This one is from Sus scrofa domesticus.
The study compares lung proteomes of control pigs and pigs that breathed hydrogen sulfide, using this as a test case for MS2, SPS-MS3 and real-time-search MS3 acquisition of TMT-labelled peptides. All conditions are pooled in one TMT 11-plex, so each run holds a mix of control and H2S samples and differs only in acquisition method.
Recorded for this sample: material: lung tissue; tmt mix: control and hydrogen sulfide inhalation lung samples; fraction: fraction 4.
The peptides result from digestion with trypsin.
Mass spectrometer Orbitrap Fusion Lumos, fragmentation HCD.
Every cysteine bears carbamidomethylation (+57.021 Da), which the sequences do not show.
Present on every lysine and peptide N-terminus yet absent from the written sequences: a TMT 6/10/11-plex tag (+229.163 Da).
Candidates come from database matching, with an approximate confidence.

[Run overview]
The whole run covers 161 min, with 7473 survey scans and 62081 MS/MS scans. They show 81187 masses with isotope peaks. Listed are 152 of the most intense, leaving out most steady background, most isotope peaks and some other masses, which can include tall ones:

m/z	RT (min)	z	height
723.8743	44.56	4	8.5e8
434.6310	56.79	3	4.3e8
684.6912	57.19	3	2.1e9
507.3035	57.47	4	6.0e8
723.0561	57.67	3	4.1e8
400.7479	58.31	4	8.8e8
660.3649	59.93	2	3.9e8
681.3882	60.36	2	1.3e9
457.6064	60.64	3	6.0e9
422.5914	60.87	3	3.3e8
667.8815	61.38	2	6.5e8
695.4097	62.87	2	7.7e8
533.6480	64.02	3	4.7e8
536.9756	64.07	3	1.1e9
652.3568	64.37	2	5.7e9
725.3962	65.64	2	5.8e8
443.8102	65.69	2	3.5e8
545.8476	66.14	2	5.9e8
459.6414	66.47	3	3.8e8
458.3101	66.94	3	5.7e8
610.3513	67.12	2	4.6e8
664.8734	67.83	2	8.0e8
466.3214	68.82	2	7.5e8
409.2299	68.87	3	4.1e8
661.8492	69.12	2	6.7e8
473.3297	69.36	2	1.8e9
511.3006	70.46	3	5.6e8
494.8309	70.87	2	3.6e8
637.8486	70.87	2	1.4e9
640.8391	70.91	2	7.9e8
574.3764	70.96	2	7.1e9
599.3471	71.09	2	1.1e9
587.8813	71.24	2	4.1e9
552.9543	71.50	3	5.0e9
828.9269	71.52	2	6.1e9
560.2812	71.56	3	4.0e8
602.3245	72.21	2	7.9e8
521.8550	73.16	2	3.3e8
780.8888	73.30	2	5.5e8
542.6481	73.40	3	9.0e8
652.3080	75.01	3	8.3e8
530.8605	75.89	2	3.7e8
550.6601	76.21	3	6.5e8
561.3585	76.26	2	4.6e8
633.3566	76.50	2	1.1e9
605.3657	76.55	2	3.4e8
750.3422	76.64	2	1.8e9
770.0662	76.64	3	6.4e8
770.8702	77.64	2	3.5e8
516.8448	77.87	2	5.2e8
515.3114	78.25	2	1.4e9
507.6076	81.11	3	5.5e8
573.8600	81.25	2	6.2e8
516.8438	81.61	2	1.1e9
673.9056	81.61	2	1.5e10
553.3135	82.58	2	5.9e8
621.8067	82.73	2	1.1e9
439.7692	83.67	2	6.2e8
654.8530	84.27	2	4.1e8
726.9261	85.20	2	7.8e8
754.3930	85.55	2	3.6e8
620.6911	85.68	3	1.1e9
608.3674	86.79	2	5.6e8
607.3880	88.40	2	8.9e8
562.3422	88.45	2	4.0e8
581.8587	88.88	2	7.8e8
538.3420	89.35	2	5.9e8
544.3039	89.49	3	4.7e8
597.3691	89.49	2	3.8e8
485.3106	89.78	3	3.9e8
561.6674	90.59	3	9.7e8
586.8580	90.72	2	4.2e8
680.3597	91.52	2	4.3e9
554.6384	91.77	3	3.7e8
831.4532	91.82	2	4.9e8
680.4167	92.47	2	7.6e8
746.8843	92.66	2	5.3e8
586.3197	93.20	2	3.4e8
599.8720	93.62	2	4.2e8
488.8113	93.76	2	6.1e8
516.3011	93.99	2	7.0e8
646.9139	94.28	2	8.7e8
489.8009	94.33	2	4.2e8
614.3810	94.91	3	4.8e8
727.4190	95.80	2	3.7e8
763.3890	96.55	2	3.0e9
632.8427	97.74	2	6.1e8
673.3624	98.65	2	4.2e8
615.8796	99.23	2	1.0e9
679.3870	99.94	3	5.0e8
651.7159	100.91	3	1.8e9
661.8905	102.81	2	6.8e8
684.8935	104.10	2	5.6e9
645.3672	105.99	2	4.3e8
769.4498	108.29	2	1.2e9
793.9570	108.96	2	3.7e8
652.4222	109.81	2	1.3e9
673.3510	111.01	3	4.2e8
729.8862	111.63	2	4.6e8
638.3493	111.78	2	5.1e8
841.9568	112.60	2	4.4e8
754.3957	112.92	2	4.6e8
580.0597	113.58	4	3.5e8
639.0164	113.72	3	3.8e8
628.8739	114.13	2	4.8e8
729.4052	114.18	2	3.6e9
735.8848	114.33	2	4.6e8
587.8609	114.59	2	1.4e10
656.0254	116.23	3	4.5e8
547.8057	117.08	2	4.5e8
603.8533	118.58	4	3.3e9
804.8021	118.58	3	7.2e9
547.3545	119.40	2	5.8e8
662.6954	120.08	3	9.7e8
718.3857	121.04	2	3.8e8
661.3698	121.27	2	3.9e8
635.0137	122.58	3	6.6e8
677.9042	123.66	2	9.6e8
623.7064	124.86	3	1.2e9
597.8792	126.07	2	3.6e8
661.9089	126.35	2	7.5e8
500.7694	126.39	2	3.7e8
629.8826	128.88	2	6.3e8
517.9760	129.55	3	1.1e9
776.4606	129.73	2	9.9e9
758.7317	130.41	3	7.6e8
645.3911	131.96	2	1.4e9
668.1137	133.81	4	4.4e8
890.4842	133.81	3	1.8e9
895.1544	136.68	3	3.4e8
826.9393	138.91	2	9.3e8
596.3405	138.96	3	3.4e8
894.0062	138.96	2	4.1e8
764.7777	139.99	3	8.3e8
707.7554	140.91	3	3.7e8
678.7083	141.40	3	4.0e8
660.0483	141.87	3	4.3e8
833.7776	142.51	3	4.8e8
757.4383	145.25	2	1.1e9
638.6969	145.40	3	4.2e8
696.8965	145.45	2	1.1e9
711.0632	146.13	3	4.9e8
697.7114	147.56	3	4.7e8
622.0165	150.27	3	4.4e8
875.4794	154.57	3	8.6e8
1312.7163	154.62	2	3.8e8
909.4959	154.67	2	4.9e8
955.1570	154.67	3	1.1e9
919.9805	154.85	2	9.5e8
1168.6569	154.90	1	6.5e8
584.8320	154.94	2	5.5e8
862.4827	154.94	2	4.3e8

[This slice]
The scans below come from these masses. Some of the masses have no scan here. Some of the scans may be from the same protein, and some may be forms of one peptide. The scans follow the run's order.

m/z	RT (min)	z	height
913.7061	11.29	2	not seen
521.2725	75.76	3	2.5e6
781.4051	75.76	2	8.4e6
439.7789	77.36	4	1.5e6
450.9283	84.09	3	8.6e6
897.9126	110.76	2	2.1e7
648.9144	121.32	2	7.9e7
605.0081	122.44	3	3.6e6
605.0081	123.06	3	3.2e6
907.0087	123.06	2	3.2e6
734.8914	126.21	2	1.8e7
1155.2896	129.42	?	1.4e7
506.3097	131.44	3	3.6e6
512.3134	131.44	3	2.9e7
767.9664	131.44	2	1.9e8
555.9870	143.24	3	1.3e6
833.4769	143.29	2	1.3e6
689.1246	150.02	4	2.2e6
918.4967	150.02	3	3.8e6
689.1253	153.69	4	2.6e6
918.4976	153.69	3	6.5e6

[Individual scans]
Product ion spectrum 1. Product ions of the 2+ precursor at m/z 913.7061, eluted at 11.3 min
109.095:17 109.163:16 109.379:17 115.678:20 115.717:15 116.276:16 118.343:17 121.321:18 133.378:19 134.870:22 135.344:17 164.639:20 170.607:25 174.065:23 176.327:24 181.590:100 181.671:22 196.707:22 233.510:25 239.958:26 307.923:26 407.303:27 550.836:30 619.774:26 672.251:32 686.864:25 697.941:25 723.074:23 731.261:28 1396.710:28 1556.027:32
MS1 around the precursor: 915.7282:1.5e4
Candidate: no peptide assigned

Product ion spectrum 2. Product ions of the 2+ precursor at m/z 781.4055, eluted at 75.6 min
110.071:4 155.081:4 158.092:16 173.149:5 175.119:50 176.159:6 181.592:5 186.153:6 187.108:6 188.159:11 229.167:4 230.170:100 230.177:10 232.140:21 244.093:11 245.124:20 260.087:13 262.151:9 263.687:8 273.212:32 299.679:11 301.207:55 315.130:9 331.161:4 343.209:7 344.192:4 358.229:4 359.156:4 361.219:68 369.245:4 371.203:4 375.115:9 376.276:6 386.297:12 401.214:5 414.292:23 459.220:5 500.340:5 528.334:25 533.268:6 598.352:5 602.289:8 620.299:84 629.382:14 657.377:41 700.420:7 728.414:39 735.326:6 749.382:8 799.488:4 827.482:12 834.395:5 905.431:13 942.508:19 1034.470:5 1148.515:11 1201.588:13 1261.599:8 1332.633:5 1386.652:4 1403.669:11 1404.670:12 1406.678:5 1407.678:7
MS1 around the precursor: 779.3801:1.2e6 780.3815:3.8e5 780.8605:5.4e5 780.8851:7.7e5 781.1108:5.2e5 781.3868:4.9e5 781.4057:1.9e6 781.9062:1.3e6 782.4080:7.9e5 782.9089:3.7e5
Candidate: AINEAVDSGDVSR [99%]
Source protein: Ras GTPase-activating-like protein IQGAP1 (ZNF774, A0A8D1QUC7)
Explained peaks: 158.092 -> y1-NH3+, 175.119 -> y1+, 187.108 -> internal-VS, 230.170 -> cleaved tag, 244.093 -> internal-NE, 245.124 -> y2-NH3+, 260.087 -> internal-DSG, 262.151 -> y2+, 273.212 -> a1+, 301.207 -> b1+, 315.130 -> internal-NEA, 343.209 -> y3-H2O+, 344.192 -> y3-NH3+, 359.156 -> internal-VDSG, 361.219 -> y3+, 375.115 -> internal-DSGD, 386.297 -> a2+, 414.292 -> b2+, 459.220 -> y4-NH3+, 500.340 -> a3+, 528.334 -> b3+, 533.268 -> y5+, 602.289 -> y6-H2O+, 620.299 -> y6+, 629.382 -> a4+, 657.377 -> b4+, 700.420 -> a5+, 728.414 -> b5+, 735.326 -> y7+, 799.488 -> a6+, 827.482 -> b6+, 834.395 -> y8+, 905.431 -> y9+, 942.508 -> b7+, 1034.470 -> y10+, 1148.515 -> y11+, 1201.588 -> b10+, 1261.599 -> y12+

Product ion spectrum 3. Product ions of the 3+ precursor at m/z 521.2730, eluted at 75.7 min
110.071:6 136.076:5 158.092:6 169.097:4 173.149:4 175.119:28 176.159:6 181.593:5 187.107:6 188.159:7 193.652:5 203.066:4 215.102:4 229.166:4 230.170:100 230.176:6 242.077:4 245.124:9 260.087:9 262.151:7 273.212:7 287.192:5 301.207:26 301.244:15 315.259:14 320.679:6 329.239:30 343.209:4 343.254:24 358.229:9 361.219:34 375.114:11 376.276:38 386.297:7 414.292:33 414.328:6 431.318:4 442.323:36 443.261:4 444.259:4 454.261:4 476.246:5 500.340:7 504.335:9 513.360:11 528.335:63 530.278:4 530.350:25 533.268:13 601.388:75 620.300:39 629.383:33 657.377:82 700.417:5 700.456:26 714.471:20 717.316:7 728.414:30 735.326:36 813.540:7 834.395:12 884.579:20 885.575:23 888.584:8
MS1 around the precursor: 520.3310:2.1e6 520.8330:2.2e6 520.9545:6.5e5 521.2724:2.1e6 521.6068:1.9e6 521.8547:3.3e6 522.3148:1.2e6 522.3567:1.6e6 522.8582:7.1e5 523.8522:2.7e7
The same neutral mass as scan 2, at another charge and at about the same time. Shared peaks include scan 2's b5+, y1+, y2+, y3+, y5+, y6+, y7+ and y8+.
Candidate: AINEAVDSGDVSR [99%]
Source protein: Ras GTPase-activating-like protein IQGAP1 (ZNF774, A0A8D1QUC7)
Explained peaks: 158.092 -> y1-NH3+, 169.097 -> internal-VS-H2O, 175.119 -> y1+, 187.107 -> internal-VS, 203.066 -> internal-DS, 215.102 -> internal-VD, 230.170 -> cleaved tag, 242.077 -> internal-DSG-H2O, 245.124 -> y2-NH3+, 260.087 -> internal-DSG, 262.151 -> y2+, 273.212 -> a1+, 301.207 -> b1+, 343.209 -> y3-H2O+, 361.219 -> y3+, 375.114 -> internal-DSGD, 386.297 -> a2+, 414.292 -> b2+, 476.246 -> y4+, 500.340 -> a3+, 528.335 -> b3+, 533.268 -> y5+, 620.300 -> y6+, 629.383 -> a4+, 657.377 -> b4+, 700.417 -> a5+, 717.316 -> y7-H2O+, 728.414 -> b5+, 735.326 -> y7+, 834.395 -> y8+

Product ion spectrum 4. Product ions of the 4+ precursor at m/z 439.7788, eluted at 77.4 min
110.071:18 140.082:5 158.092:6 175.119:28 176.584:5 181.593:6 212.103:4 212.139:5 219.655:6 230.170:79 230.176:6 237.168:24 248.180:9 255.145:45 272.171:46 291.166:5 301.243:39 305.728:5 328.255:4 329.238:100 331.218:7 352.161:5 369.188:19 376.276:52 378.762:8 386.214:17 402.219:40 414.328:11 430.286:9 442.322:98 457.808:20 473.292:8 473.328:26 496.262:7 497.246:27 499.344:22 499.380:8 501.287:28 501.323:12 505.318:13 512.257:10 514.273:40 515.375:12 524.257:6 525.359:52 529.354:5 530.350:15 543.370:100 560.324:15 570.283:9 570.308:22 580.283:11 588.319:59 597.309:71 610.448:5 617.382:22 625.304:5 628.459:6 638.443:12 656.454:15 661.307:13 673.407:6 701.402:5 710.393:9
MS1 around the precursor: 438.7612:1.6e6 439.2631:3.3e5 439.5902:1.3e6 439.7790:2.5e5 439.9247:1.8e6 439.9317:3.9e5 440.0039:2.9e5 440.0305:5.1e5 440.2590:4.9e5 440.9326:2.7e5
Candidate: VLKDSLHEK [99%]
Source protein: Ras GTPase-activating-like protein IQGAP1 (ZNF774, A0A8D1QUC7)
Explained peaks: 110.071 -> imm H, 230.170 -> cleaved tag, 301.243 -> a1+, 329.238 -> b1+, 376.276 -> y1+, 414.328 -> a2+, 442.322 -> b2+, 457.808 -> b4++, 501.323 -> b5++, 505.318 -> y2+, 560.324 -> internal-KDS, 673.407 -> internal-LKDS
Probably mixed in: VITIM(ox)QNPR (3+), giving 175.119 -> y1+, 272.171 -> y2+, 386.214 -> y3+, 514.273 -> y4+, 543.370 -> b3+, 656.454 -> b4+, 661.307 -> y5+

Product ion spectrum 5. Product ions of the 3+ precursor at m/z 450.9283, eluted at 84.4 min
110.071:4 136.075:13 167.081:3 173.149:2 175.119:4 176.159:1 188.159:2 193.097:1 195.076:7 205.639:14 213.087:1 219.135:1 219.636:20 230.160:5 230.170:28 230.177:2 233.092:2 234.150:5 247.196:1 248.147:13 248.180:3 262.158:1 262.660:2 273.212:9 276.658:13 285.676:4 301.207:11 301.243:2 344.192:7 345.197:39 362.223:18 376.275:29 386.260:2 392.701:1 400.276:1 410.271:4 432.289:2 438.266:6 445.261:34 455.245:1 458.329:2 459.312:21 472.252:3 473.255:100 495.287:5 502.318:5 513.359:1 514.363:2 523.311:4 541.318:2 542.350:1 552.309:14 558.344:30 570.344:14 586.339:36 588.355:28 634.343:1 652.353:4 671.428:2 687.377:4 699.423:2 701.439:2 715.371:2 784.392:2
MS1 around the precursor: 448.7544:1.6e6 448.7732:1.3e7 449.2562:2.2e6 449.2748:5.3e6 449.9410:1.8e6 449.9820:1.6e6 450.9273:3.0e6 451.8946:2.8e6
Candidate: DQLIEM(ox)K [80%]
Source protein: Fibrinogen alpha chain (A0A8D1JIP8), if the peptide is right
Explained peaks: 230.160 -> y2-CH4SO++, 230.170 -> cleaved tag, 262.158 -> y2++, 345.197 -> b1+, 376.275 -> y1+, 455.245 -> b2-H2O+, 459.312 -> y2-CH4SO+, 473.255 -> b2+, 523.311 -> y2+, 558.344 -> a3+, 586.339 -> b3+, 588.355 -> y3-CH4SO+, 634.343 -> y3-H2O+, 652.353 -> y3+, 671.428 -> a4+, 699.423 -> b4+, 701.439 -> y4-CH4SO+

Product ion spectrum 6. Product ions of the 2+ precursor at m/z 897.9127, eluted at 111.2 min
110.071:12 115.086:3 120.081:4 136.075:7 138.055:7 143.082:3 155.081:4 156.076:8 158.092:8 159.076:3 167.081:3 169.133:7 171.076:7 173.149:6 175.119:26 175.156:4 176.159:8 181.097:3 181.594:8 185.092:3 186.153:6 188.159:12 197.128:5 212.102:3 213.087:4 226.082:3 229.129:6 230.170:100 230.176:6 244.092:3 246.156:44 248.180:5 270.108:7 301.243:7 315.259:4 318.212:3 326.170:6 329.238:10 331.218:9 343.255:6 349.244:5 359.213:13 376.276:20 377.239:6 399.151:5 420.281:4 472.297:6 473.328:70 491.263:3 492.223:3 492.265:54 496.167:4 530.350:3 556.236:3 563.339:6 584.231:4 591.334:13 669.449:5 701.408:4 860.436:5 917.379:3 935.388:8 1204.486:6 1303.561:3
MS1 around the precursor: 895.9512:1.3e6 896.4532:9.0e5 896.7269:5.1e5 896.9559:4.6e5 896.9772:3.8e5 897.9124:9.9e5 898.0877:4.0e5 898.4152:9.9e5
Candidate: FDVPGDENAEMDAR [99%]
Source protein: Ras GTPase-activating-like protein IQGAP1 (ZNF774, A0A8D1QUC7)
Explained peaks: 120.081 -> imm F, 158.092 -> y1-NH3+, 175.119 -> y1+, 229.129 -> y2-NH3+, 230.170 -> cleaved tag, 246.156 -> y2+, 270.108 -> internal-PGD, 349.244 -> a1+, 377.239 -> b1+, 399.151 -> internal-PGDE, 492.223 -> y4+, 492.265 -> b2+, 563.339 -> a3+, 584.231 -> internal-PGDENA, 591.334 -> b3+, 860.436 -> b6+, 917.379 -> y8-H2O+, 935.388 -> y8+, 1204.486 -> y11+, 1303.561 -> y12+

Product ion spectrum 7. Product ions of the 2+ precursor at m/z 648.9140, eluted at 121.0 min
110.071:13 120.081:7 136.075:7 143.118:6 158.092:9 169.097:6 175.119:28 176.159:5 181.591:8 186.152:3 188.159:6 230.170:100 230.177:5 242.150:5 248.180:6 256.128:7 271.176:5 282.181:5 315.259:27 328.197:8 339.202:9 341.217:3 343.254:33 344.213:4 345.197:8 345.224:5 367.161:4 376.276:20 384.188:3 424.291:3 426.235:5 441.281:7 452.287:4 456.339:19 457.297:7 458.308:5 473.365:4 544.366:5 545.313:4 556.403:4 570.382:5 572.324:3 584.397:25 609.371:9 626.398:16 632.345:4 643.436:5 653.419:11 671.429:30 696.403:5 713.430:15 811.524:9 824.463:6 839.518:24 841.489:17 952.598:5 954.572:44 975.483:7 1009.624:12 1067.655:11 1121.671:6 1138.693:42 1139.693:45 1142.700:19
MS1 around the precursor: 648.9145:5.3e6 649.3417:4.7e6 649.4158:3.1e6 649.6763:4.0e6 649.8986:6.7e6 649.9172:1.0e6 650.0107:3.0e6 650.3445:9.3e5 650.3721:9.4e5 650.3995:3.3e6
Candidate: ILQSPALGLR [99%]
Source protein: Ras GTPase-activating-like protein IQGAP1 (ZNF774, A0A8D1QUC7)
Explained peaks: 158.092 -> y1-NH3+, 169.097 -> internal-PA, 175.119 -> y1+, 230.170 -> cleaved tag, 242.150 -> internal-LQ, 256.128 -> internal-SPA, 271.176 -> y2-NH3+, 282.181 -> internal-PAL, 315.259 -> a1+, 328.197 -> y3-NH3+, 339.202 -> internal-PALG, 343.254 -> b1+, 345.224 -> y3+, 384.188 -> internal-QSPA, 426.235 -> internal-LQSP, 441.281 -> y4-NH3+, 452.287 -> internal-PALGL, 456.339 -> b2+, 458.308 -> y4+, 556.403 -> a3+, 584.397 -> b3+, 609.371 -> y6-NH3+, 626.398 -> y6+, 643.436 -> a4+, 653.419 -> b4-H2O+, 671.429 -> b4+, 696.403 -> y7-NH3+, 713.430 -> y7+, 811.524 -> a6+, 824.463 -> y8-NH3+, 839.518 -> b6+, 841.489 -> y8+, 952.598 -> b7+, 954.572 -> y9+, 1009.624 -> b8+

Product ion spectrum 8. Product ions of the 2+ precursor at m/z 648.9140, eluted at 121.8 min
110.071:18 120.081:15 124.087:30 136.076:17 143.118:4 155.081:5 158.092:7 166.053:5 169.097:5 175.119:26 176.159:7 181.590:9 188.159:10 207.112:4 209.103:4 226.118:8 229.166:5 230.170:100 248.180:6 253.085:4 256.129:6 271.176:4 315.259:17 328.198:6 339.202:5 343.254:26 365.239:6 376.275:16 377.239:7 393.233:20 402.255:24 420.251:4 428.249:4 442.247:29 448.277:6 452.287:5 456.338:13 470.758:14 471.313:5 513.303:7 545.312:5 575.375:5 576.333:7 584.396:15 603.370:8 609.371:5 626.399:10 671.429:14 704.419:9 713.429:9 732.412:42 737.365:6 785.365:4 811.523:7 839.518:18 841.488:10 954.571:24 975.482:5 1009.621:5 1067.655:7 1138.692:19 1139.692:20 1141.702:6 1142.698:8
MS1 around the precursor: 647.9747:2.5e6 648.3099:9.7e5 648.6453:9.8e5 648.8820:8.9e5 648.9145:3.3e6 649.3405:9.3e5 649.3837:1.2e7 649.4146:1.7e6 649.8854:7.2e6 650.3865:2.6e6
The same precursor as scan 7. The peaks in common include scan 7's b4+, b6+, b8+, y1+, y6+, y7+, y8+ and y9+.
Candidate: ILQSPALGLR [99%]
Source protein: Ras GTPase-activating-like protein IQGAP1 (ZNF774, A0A8D1QUC7)
Explained peaks: 158.092 -> y1-NH3+, 175.119 -> y1+, 230.170 -> cleaved tag, 256.129 -> internal-SPA, 271.176 -> y2-NH3+, 315.259 -> a1+, 328.198 -> y3-NH3+, 339.202 -> internal-PALG, 343.254 -> b1+, 452.287 -> internal-PALGL, 456.338 -> b2+, 584.396 -> b3+, 609.371 -> y6-NH3+, 626.399 -> y6+, 671.429 -> b4+, 713.429 -> y7+, 811.523 -> a6+, 839.518 -> b6+, 841.488 -> y8+, 954.571 -> y9+, 1009.621 -> b8+

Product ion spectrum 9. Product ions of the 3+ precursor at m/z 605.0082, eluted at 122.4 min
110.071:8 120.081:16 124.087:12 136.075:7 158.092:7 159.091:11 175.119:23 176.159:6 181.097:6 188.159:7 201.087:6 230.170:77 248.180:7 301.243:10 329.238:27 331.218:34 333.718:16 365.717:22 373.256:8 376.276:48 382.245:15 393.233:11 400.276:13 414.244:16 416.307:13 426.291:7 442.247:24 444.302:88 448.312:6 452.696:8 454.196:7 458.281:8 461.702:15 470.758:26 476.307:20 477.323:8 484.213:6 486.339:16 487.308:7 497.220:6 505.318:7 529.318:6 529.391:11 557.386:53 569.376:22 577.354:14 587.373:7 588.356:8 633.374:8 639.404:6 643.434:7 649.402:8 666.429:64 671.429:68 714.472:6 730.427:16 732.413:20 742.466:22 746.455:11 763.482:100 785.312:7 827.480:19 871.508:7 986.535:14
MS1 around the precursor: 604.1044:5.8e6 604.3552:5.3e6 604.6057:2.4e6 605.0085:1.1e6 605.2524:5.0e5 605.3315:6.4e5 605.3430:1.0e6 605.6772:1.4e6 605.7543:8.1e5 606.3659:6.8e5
Candidate: TLINAEDPPM(ox)IVVR [99%]
Source protein: Ras GTPase-activating-like protein IQGAP1 (ZNF774, A0A8D1QUC7)
Explained peaks: 158.092 -> y1-NH3+, 175.119 -> y1+, 230.170 -> cleaved tag, 331.218 -> b1+, 333.718 -> y6-CH4SO++, 365.717 -> y6++, 373.256 -> y3+, 382.245 -> y7-CH4SO++, 414.244 -> y7++, 416.307 -> a2+, 426.291 -> b2-H2O+, 444.302 -> b2+, 486.339 -> y4+, 529.391 -> a3+, 557.386 -> b3+, 569.376 -> y5-CH4SO+, 633.374 -> y5+, 643.434 -> a4+, 666.429 -> y6-CH4SO+, 671.429 -> b4+, 714.472 -> a5+, 730.427 -> y6+, 742.466 -> b5+, 763.482 -> y7-CH4SO+, 827.480 -> y7+, 871.508 -> b6+, 986.535 -> b7+

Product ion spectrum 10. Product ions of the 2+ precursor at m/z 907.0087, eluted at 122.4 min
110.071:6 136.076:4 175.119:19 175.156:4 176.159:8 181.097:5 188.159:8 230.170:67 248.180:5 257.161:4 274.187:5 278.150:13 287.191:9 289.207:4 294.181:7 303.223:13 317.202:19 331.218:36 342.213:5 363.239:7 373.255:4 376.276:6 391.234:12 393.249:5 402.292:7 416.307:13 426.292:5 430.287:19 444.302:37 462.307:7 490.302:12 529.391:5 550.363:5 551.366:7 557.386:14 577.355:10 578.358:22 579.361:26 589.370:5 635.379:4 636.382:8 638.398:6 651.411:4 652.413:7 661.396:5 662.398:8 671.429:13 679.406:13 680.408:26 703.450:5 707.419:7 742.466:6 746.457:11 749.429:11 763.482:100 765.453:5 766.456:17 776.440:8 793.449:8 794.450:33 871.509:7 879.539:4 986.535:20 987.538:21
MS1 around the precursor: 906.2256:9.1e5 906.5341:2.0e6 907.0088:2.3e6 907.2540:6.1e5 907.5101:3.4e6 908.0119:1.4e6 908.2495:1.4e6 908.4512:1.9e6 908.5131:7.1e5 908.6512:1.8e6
The same neutral mass as scan 9, in a different charge state and at about the same time. The peaks in common include scan 9's b2+, b3+, b4+, b5+, b6+, b7+, y1+ and y3+.
Candidate: TLINAEDPPM(ox)IVVR [99%]
Source protein: Ras GTPase-activating-like protein IQGAP1 (ZNF774, A0A8D1QUC7)
Explained peaks: 175.119 -> y1+, 230.170 -> cleaved tag, 257.161 -> y2-NH3+, 274.187 -> y2+, 303.223 -> a1+, 331.218 -> b1+, 373.255 -> y3+, 416.307 -> a2+, 426.292 -> b2-H2O+, 444.302 -> b2+, 529.391 -> a3+, 557.386 -> b3+, 671.429 -> b4+, 742.466 -> b5+, 763.482 -> y7-CH4SO+, 871.509 -> b6+, 986.535 -> b7+, 987.538 -> b7+ isotope

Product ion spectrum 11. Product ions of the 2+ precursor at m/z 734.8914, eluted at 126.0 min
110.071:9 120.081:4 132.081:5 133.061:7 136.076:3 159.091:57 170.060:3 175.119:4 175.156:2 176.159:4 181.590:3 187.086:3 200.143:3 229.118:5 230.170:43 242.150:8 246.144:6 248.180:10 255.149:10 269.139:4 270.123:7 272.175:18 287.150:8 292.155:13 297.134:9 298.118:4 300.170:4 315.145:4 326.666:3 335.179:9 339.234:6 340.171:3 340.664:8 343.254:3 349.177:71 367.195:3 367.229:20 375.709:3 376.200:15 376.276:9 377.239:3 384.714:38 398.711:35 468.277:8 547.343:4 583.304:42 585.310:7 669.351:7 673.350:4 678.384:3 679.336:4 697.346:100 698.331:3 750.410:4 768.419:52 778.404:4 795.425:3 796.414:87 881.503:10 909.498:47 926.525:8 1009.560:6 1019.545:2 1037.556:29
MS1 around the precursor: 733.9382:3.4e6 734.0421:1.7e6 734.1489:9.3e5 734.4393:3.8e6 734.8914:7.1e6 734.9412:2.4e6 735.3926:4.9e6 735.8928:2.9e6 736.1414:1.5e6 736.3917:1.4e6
Candidate: HTDNVIQWLN [99%]
Source protein: Ras GTPase-activating-like protein IQGAP1 (ZNF774, A0A8D1QUC7)
Explained peaks: 110.071 -> imm H, 133.061 -> y1+, 159.091 -> imm W, 229.118 -> y2-NH3+, 230.170 -> cleaved tag, 242.150 -> internal-IQ, 246.144 -> y2+, 272.175 -> internal-WL-CO, 287.150 -> internal-QW-CO, 300.170 -> internal-WL, 315.145 -> internal-QW, 339.234 -> a1+, 367.229 -> b1+, 398.711 -> b5++, 468.277 -> b2+, 583.304 -> b3+, 669.351 -> a4+, 679.336 -> b4-H2O+, 697.346 -> b4+, 768.419 -> a5+, 778.404 -> b5-H2O+, 796.414 -> b5+, 881.503 -> a6+, 909.498 -> b6+, 1009.560 -> a7+, 1019.545 -> b7-H2O+, 1037.556 -> b7+

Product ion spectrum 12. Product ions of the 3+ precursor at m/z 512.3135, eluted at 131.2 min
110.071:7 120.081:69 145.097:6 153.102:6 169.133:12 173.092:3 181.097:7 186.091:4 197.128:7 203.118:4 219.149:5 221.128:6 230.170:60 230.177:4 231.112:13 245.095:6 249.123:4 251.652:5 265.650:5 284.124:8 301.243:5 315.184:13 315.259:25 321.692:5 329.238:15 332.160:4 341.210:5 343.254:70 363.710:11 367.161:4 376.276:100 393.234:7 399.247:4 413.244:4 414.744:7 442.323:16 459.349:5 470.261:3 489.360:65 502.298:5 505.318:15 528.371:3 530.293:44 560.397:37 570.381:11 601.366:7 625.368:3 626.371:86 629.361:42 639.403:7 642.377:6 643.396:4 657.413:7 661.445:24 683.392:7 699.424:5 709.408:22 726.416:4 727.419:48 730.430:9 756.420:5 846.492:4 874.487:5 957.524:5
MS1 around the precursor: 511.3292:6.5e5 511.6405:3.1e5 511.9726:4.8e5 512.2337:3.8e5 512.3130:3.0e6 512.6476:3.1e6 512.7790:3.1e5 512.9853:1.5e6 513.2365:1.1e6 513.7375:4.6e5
Candidate: IPADTFTALK [99%]
Source protein: Ras GTPase-activating-like protein IQGAP1 (ZNF774, A0A8D1QUC7)
Explained peaks: 120.081 -> imm F, 145.097 -> internal-TA-CO, 173.092 -> internal-TA, 221.128 -> internal-TF-CO, 230.170 -> cleaved tag, 231.112 -> internal-TF-H2O, 249.123 -> internal-TF, 284.124 -> internal-PAD, 315.259 -> a1+, 343.254 -> b1+, 376.276 -> y1+, 489.360 -> y2+, 560.397 -> y3+, 626.371 -> b4+, 661.445 -> y4+, 699.424 -> a5+, 709.408 -> b5-H2O+, 727.419 -> b5+, 846.492 -> a6+, 874.487 -> b6+, 957.524 -> b7-H2O+

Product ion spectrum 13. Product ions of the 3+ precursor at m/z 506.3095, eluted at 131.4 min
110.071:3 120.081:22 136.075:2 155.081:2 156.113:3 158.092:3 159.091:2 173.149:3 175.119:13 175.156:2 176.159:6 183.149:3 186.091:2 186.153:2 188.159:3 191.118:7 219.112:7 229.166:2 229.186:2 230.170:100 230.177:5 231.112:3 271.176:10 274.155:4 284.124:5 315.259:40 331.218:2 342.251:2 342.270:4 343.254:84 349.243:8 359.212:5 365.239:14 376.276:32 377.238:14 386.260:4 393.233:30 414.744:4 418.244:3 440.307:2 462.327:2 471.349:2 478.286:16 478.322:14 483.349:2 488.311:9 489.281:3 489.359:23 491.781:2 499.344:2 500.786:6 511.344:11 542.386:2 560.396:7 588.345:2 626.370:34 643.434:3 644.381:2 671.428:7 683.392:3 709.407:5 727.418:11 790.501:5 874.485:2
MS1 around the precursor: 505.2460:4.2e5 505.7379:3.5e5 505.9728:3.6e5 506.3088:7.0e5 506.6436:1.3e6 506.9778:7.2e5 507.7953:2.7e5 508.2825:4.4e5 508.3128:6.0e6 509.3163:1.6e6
Against scan 12, this peptide measures about 18.01 Da lighter. Recurring here: that scan's b1+, b4+, b5+, b6+, y1+, y2+ and y3+. Moved by the same mass: that scan's y4+ to 643.434.
Candidate: IPADTFT(-h2o)ALK [90%]
Source protein: Ras GTPase-activating-like protein IQGAP1 (ZNF774, A0A8D1QUC7)
Explained peaks: 120.081 -> imm F, 155.081 -> internal-T(-h2o)A, 230.170 -> cleaved tag, 231.112 -> internal-FT(-h2o), 284.124 -> internal-PAD, 315.259 -> a1+, 343.254 -> b1+, 376.276 -> y1+, 440.307 -> b2+, 471.349 -> y2-H2O+, 483.349 -> a3+, 489.359 -> y2+, 511.344 -> b3+, 542.386 -> y3-H2O+, 560.396 -> y3+, 626.370 -> b4+, 643.434 -> y4+, 709.407 -> b5-H2O+, 727.418 -> b5+, 790.501 -> y5+, 874.485 -> b6+

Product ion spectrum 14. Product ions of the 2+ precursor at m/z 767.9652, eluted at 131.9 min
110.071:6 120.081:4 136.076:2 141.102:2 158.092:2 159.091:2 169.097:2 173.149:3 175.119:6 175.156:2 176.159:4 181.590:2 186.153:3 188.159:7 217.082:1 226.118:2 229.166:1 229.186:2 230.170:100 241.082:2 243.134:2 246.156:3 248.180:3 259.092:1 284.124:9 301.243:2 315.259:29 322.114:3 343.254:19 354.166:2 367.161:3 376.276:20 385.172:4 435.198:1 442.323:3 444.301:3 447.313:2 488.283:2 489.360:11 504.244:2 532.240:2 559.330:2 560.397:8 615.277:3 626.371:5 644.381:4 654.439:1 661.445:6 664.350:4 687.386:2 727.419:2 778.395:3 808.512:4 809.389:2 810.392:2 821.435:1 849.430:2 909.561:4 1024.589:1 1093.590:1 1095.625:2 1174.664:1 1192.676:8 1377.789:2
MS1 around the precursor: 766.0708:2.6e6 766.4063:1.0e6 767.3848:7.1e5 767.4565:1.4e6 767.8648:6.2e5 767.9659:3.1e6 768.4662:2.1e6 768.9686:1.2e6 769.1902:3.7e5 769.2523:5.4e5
The same neutral mass as scan 12, at another charge. Shared peaks include that scan's b1+, b4+, b5+, y1+, y2+, y3+ and y4+.
Candidate: IPADTFTALK [99%]
Source protein: Ras GTPase-activating-like protein IQGAP1 (ZNF774, A0A8D1QUC7)
Explained peaks: 120.081 -> imm F, 230.170 -> cleaved tag, 284.124 -> internal-PAD, 315.259 -> a1+, 343.254 -> b1+, 376.276 -> y1+, 385.172 -> internal-PADT, 489.360 -> y2+, 532.240 -> internal-PADTF, 560.397 -> y3+, 626.371 -> b4+, 661.445 -> y4+, 727.419 -> b5+, 808.512 -> y5+, 909.561 -> y6+, 1024.589 -> y7+, 1095.625 -> y8+, 1174.664 -> y9-H2O+, 1192.676 -> y9+

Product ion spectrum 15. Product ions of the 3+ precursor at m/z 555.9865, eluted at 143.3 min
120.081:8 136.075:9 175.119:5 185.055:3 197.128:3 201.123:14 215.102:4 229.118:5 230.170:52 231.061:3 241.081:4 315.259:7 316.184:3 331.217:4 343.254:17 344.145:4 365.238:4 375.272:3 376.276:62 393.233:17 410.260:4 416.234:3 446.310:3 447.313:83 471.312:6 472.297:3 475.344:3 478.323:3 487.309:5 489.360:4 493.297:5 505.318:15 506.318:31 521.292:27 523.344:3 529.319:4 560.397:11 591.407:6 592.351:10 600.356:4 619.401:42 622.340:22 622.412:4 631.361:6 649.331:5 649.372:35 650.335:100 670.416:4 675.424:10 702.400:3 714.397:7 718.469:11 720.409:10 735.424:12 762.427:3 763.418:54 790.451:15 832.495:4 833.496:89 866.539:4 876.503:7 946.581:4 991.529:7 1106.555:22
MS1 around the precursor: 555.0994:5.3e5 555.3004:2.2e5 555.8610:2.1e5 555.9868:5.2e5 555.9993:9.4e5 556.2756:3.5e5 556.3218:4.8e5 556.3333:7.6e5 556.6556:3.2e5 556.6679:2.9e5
Candidate: YQELIN(deam)DIAK [99%]
Source protein: Ras GTPase-activating-like protein IQGAP1 (ZNF774, A0A8D1QUC7)
Explained peaks: 136.075 -> imm Y, 201.123 -> internal-IN(deam)-CO, 229.118 -> internal-IN(deam), 230.170 -> cleaved tag, 231.061 -> internal-N(deam)D, 344.145 -> internal-IN(deam)D, 365.238 -> a1+, 376.276 -> y1+, 393.233 -> b1+, 447.313 -> y2+, 493.297 -> a2+, 521.292 -> b2+, 560.397 -> y3+, 622.340 -> a3+, 650.335 -> b3+, 675.424 -> y4+, 735.424 -> a4+, 763.418 -> b4+, 790.451 -> y5+, 876.503 -> b5+, 991.529 -> b6+, 1106.555 -> b7+

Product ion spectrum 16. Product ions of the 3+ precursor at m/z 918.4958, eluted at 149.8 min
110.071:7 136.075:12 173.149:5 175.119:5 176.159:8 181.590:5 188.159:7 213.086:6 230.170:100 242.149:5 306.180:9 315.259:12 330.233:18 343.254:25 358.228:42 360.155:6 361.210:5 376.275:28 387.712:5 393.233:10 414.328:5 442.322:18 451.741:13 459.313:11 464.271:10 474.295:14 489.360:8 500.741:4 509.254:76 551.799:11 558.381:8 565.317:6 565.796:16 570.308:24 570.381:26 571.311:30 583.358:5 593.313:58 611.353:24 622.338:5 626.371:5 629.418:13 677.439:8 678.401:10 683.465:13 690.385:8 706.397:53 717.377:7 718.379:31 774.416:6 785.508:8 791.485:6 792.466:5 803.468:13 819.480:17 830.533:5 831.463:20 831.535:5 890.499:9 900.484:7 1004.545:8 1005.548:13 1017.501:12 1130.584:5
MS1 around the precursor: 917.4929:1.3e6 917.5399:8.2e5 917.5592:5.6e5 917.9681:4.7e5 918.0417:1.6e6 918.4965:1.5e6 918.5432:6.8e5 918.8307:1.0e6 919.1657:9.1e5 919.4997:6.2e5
Candidate: MLHYQDLLQLQYEGVAVM(ox)K [99%]
Source protein: Ras GTPase-activating-like protein IQGAP1 (ZNF774, A0A8D1QUC7)
Explained peaks: 110.071 -> imm H, 136.075 -> imm Y, 230.170 -> cleaved tag, 306.180 -> b3++, 361.210 -> b1+, 376.275 -> y1+, 387.712 -> b4++, 451.741 -> b5++, 459.313 -> y2-CH4SO+, 474.295 -> b2+, 500.741 -> b6-NH3++, 509.254 -> b6++, 558.381 -> y3-CH4SO+, 565.796 -> b7++, 571.311 -> y8++, 583.358 -> a3+, 611.353 -> b3+, 622.338 -> b8++, 629.418 -> y4-CH4SO+, 774.416 -> b4+, 785.508 -> y6-CH4SO+, 1017.501 -> b6+, 1130.584 -> b7+

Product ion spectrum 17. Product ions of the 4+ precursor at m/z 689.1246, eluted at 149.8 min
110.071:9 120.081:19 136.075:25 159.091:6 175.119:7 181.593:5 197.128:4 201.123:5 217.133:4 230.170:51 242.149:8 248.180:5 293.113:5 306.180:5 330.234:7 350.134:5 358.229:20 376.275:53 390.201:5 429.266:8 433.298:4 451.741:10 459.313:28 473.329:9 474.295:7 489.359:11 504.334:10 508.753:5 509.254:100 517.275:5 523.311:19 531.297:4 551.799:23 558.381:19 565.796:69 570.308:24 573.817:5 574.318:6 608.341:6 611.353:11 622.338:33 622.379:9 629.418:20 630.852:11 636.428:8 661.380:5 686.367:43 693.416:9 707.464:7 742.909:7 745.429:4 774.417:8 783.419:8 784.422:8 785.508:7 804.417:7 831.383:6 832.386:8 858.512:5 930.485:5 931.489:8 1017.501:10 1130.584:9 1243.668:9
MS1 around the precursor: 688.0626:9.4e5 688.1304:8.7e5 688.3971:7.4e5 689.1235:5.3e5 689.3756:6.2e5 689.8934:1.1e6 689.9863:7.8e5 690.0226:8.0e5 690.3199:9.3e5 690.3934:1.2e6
Same neutral mass as scan 16, in a different charge state and at about the same time. The peaks in common include that scan's b4+, b5++, b6+, b6++, b7+, b7++, b8++ and y1+.
Candidate: MLHYQDLLQLQYEGVAVM(ox)K [99%]
Source protein: Ras GTPase-activating-like protein IQGAP1 (ZNF774, A0A8D1QUC7)
Explained peaks: 110.071 -> imm H, 136.075 -> imm Y, 230.170 -> cleaved tag, 242.149 -> internal-LQ, 293.113 -> internal-YE, 306.180 -> b3++, 350.134 -> internal-YEG, 376.275 -> y1+, 451.741 -> b5++, 459.313 -> y2-CH4SO+, 474.295 -> b2+, 509.254 -> b6++, 523.311 -> y2+, 558.381 -> y3-CH4SO+, 565.796 -> b7++, 611.353 -> b3+, 622.338 -> b8++, 622.379 -> y3+, 629.418 -> y4-CH4SO+, 686.367 -> b9++, 693.416 -> y4+, 742.909 -> b10++, 774.417 -> b4+, 785.508 -> y6-CH4SO+, 1017.501 -> b6+, 1130.584 -> b7+, 1243.668 -> b8+

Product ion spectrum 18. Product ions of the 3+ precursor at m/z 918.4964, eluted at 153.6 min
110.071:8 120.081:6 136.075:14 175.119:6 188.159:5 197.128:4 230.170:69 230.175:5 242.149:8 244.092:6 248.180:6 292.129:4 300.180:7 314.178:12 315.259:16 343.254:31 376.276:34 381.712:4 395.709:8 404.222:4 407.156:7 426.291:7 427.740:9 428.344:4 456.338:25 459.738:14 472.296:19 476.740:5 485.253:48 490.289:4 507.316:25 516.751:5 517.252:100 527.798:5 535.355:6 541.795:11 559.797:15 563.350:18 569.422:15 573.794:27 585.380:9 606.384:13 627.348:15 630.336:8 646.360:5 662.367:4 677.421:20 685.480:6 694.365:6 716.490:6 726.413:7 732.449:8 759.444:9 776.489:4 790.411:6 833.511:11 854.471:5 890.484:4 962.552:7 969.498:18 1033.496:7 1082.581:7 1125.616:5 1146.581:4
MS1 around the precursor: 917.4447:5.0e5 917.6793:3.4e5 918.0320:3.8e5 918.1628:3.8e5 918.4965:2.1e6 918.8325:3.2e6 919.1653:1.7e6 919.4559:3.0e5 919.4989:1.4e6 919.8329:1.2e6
Candidate: M(ox)LHYQDLLQLQYEGVAVMK [99%]
Source protein: Ras GTPase-activating-like protein IQGAP1 (ZNF774, A0A8D1QUC7)
Explained peaks: 110.071 -> imm H, 136.075 -> imm Y, 230.170 -> cleaved tag, 242.149 -> internal-LQ, 244.092 -> internal-QD, 292.129 -> internal-YQ, 314.178 -> b3++, 376.276 -> y1+, 395.709 -> b4++, 407.156 -> internal-YQD, 426.291 -> b2-CH4SO+, 459.738 -> b5++, 490.289 -> b2+, 507.316 -> y2+, 517.252 -> b6++, 563.350 -> b3-CH4SO+, 573.794 -> b7++, 606.384 -> y3+, 627.348 -> b3+, 630.336 -> b8++, 677.421 -> y4+, 694.365 -> b9++, 726.413 -> b4-CH4SO+, 776.489 -> y5+, 790.411 -> b4+, 833.511 -> y6+, 854.471 -> b5-CH4SO+, 962.552 -> y7+, 969.498 -> b6-CH4SO+, 1033.496 -> b6+, 1082.581 -> b7-CH4SO+, 1125.616 -> y8+, 1146.581 -> b7+

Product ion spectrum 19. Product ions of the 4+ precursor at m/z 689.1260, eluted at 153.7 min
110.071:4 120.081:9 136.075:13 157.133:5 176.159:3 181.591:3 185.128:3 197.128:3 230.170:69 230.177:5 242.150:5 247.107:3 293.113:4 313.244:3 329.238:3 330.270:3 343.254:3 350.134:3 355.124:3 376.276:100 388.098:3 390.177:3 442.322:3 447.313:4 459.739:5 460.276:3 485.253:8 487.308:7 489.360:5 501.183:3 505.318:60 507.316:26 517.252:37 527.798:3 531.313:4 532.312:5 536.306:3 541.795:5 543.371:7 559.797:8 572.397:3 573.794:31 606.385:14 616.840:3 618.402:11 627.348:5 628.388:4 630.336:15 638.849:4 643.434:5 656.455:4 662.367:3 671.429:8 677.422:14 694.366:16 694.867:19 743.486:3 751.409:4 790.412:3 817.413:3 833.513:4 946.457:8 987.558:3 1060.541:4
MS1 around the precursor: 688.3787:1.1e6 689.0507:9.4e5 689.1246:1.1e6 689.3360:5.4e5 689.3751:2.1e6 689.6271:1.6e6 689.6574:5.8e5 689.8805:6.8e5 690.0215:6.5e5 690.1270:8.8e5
The same neutral mass as scan 18, at another charge and at about the same time. Recurring here: scan 18's b7++, b8++, b9++, y1+, y2+, y3+, y4+ and y6+.
Candidate: M(ox)LHYQDLLQLQYEGVAVMK [99%]
Source protein: Ras GTPase-activating-like protein IQGAP1 (ZNF774, A0A8D1QUC7)
Explained peaks: 110.071 -> imm H, 136.075 -> imm Y, 230.170 -> cleaved tag, 242.150 -> internal-LQ, 293.113 -> internal-YE, 350.134 -> internal-YEG, 376.276 -> y1+, 459.739 -> b5++, 507.316 -> y2+, 517.252 -> b6++, 573.794 -> b7++, 606.385 -> y3+, 627.348 -> b3+, 630.336 -> b8++, 677.422 -> y4+, 694.366 -> b9++, 694.867 -> b9++ isotope, 790.412 -> b4+, 833.513 -> y6+

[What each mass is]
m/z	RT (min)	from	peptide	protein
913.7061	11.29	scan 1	not assigned	-
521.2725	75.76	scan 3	AINEAVDSGDVSR	ZNF774
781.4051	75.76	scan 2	AINEAVDSGDVSR	ZNF774
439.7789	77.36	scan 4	VLKDSLHEK	ZNF774
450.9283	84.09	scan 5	DQLIEM(ox)K (uncertain)	Fibrinogen alpha chain (A0A8D1JIP8), if the peptide is right
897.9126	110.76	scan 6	FDVPGDENAEMDAR	ZNF774
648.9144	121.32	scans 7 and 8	ILQSPALGLR	ZNF774
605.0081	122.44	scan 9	TLINAEDPPM(ox)IVVR	ZNF774
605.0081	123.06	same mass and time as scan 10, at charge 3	TLINAEDPPM(ox)IVVR	ZNF774
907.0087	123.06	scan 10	TLINAEDPPM(ox)IVVR	ZNF774
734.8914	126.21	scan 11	HTDNVIQWLN	ZNF774
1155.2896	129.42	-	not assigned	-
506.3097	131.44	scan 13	IPADTFT(-h2o)ALK	ZNF774
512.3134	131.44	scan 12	IPADTFTALK	ZNF774
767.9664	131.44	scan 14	IPADTFTALK	ZNF774
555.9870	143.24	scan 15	YQELIN(deam)DIAK	ZNF774
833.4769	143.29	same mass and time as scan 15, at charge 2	YQELIN(deam)DIAK	ZNF774
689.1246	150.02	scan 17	MLHYQDLLQLQYEGVAVM(ox)K	ZNF774
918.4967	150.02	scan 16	MLHYQDLLQLQYEGVAVM(ox)K	ZNF774
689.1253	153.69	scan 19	M(ox)LHYQDLLQLQYEGVAVMK	ZNF774
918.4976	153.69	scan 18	M(ox)LHYQDLLQLQYEGVAVMK	ZNF774

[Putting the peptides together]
- Scans 2, 3, 4, 6, 7, 8, 9, 10, 11, 12, 13, 14, 15, 16, 17, 18 and 19: 9 peptides of Ras GTPase-activating-like protein IQGAP1 (ZNF774, A0A8D1QUC7). These scans cover residues 164-173, 284-293, 379-388, 681-693, 909-922, 1218-1226, 1421-1434, 1530-1539 and 1668-1686 of its 1709 residues.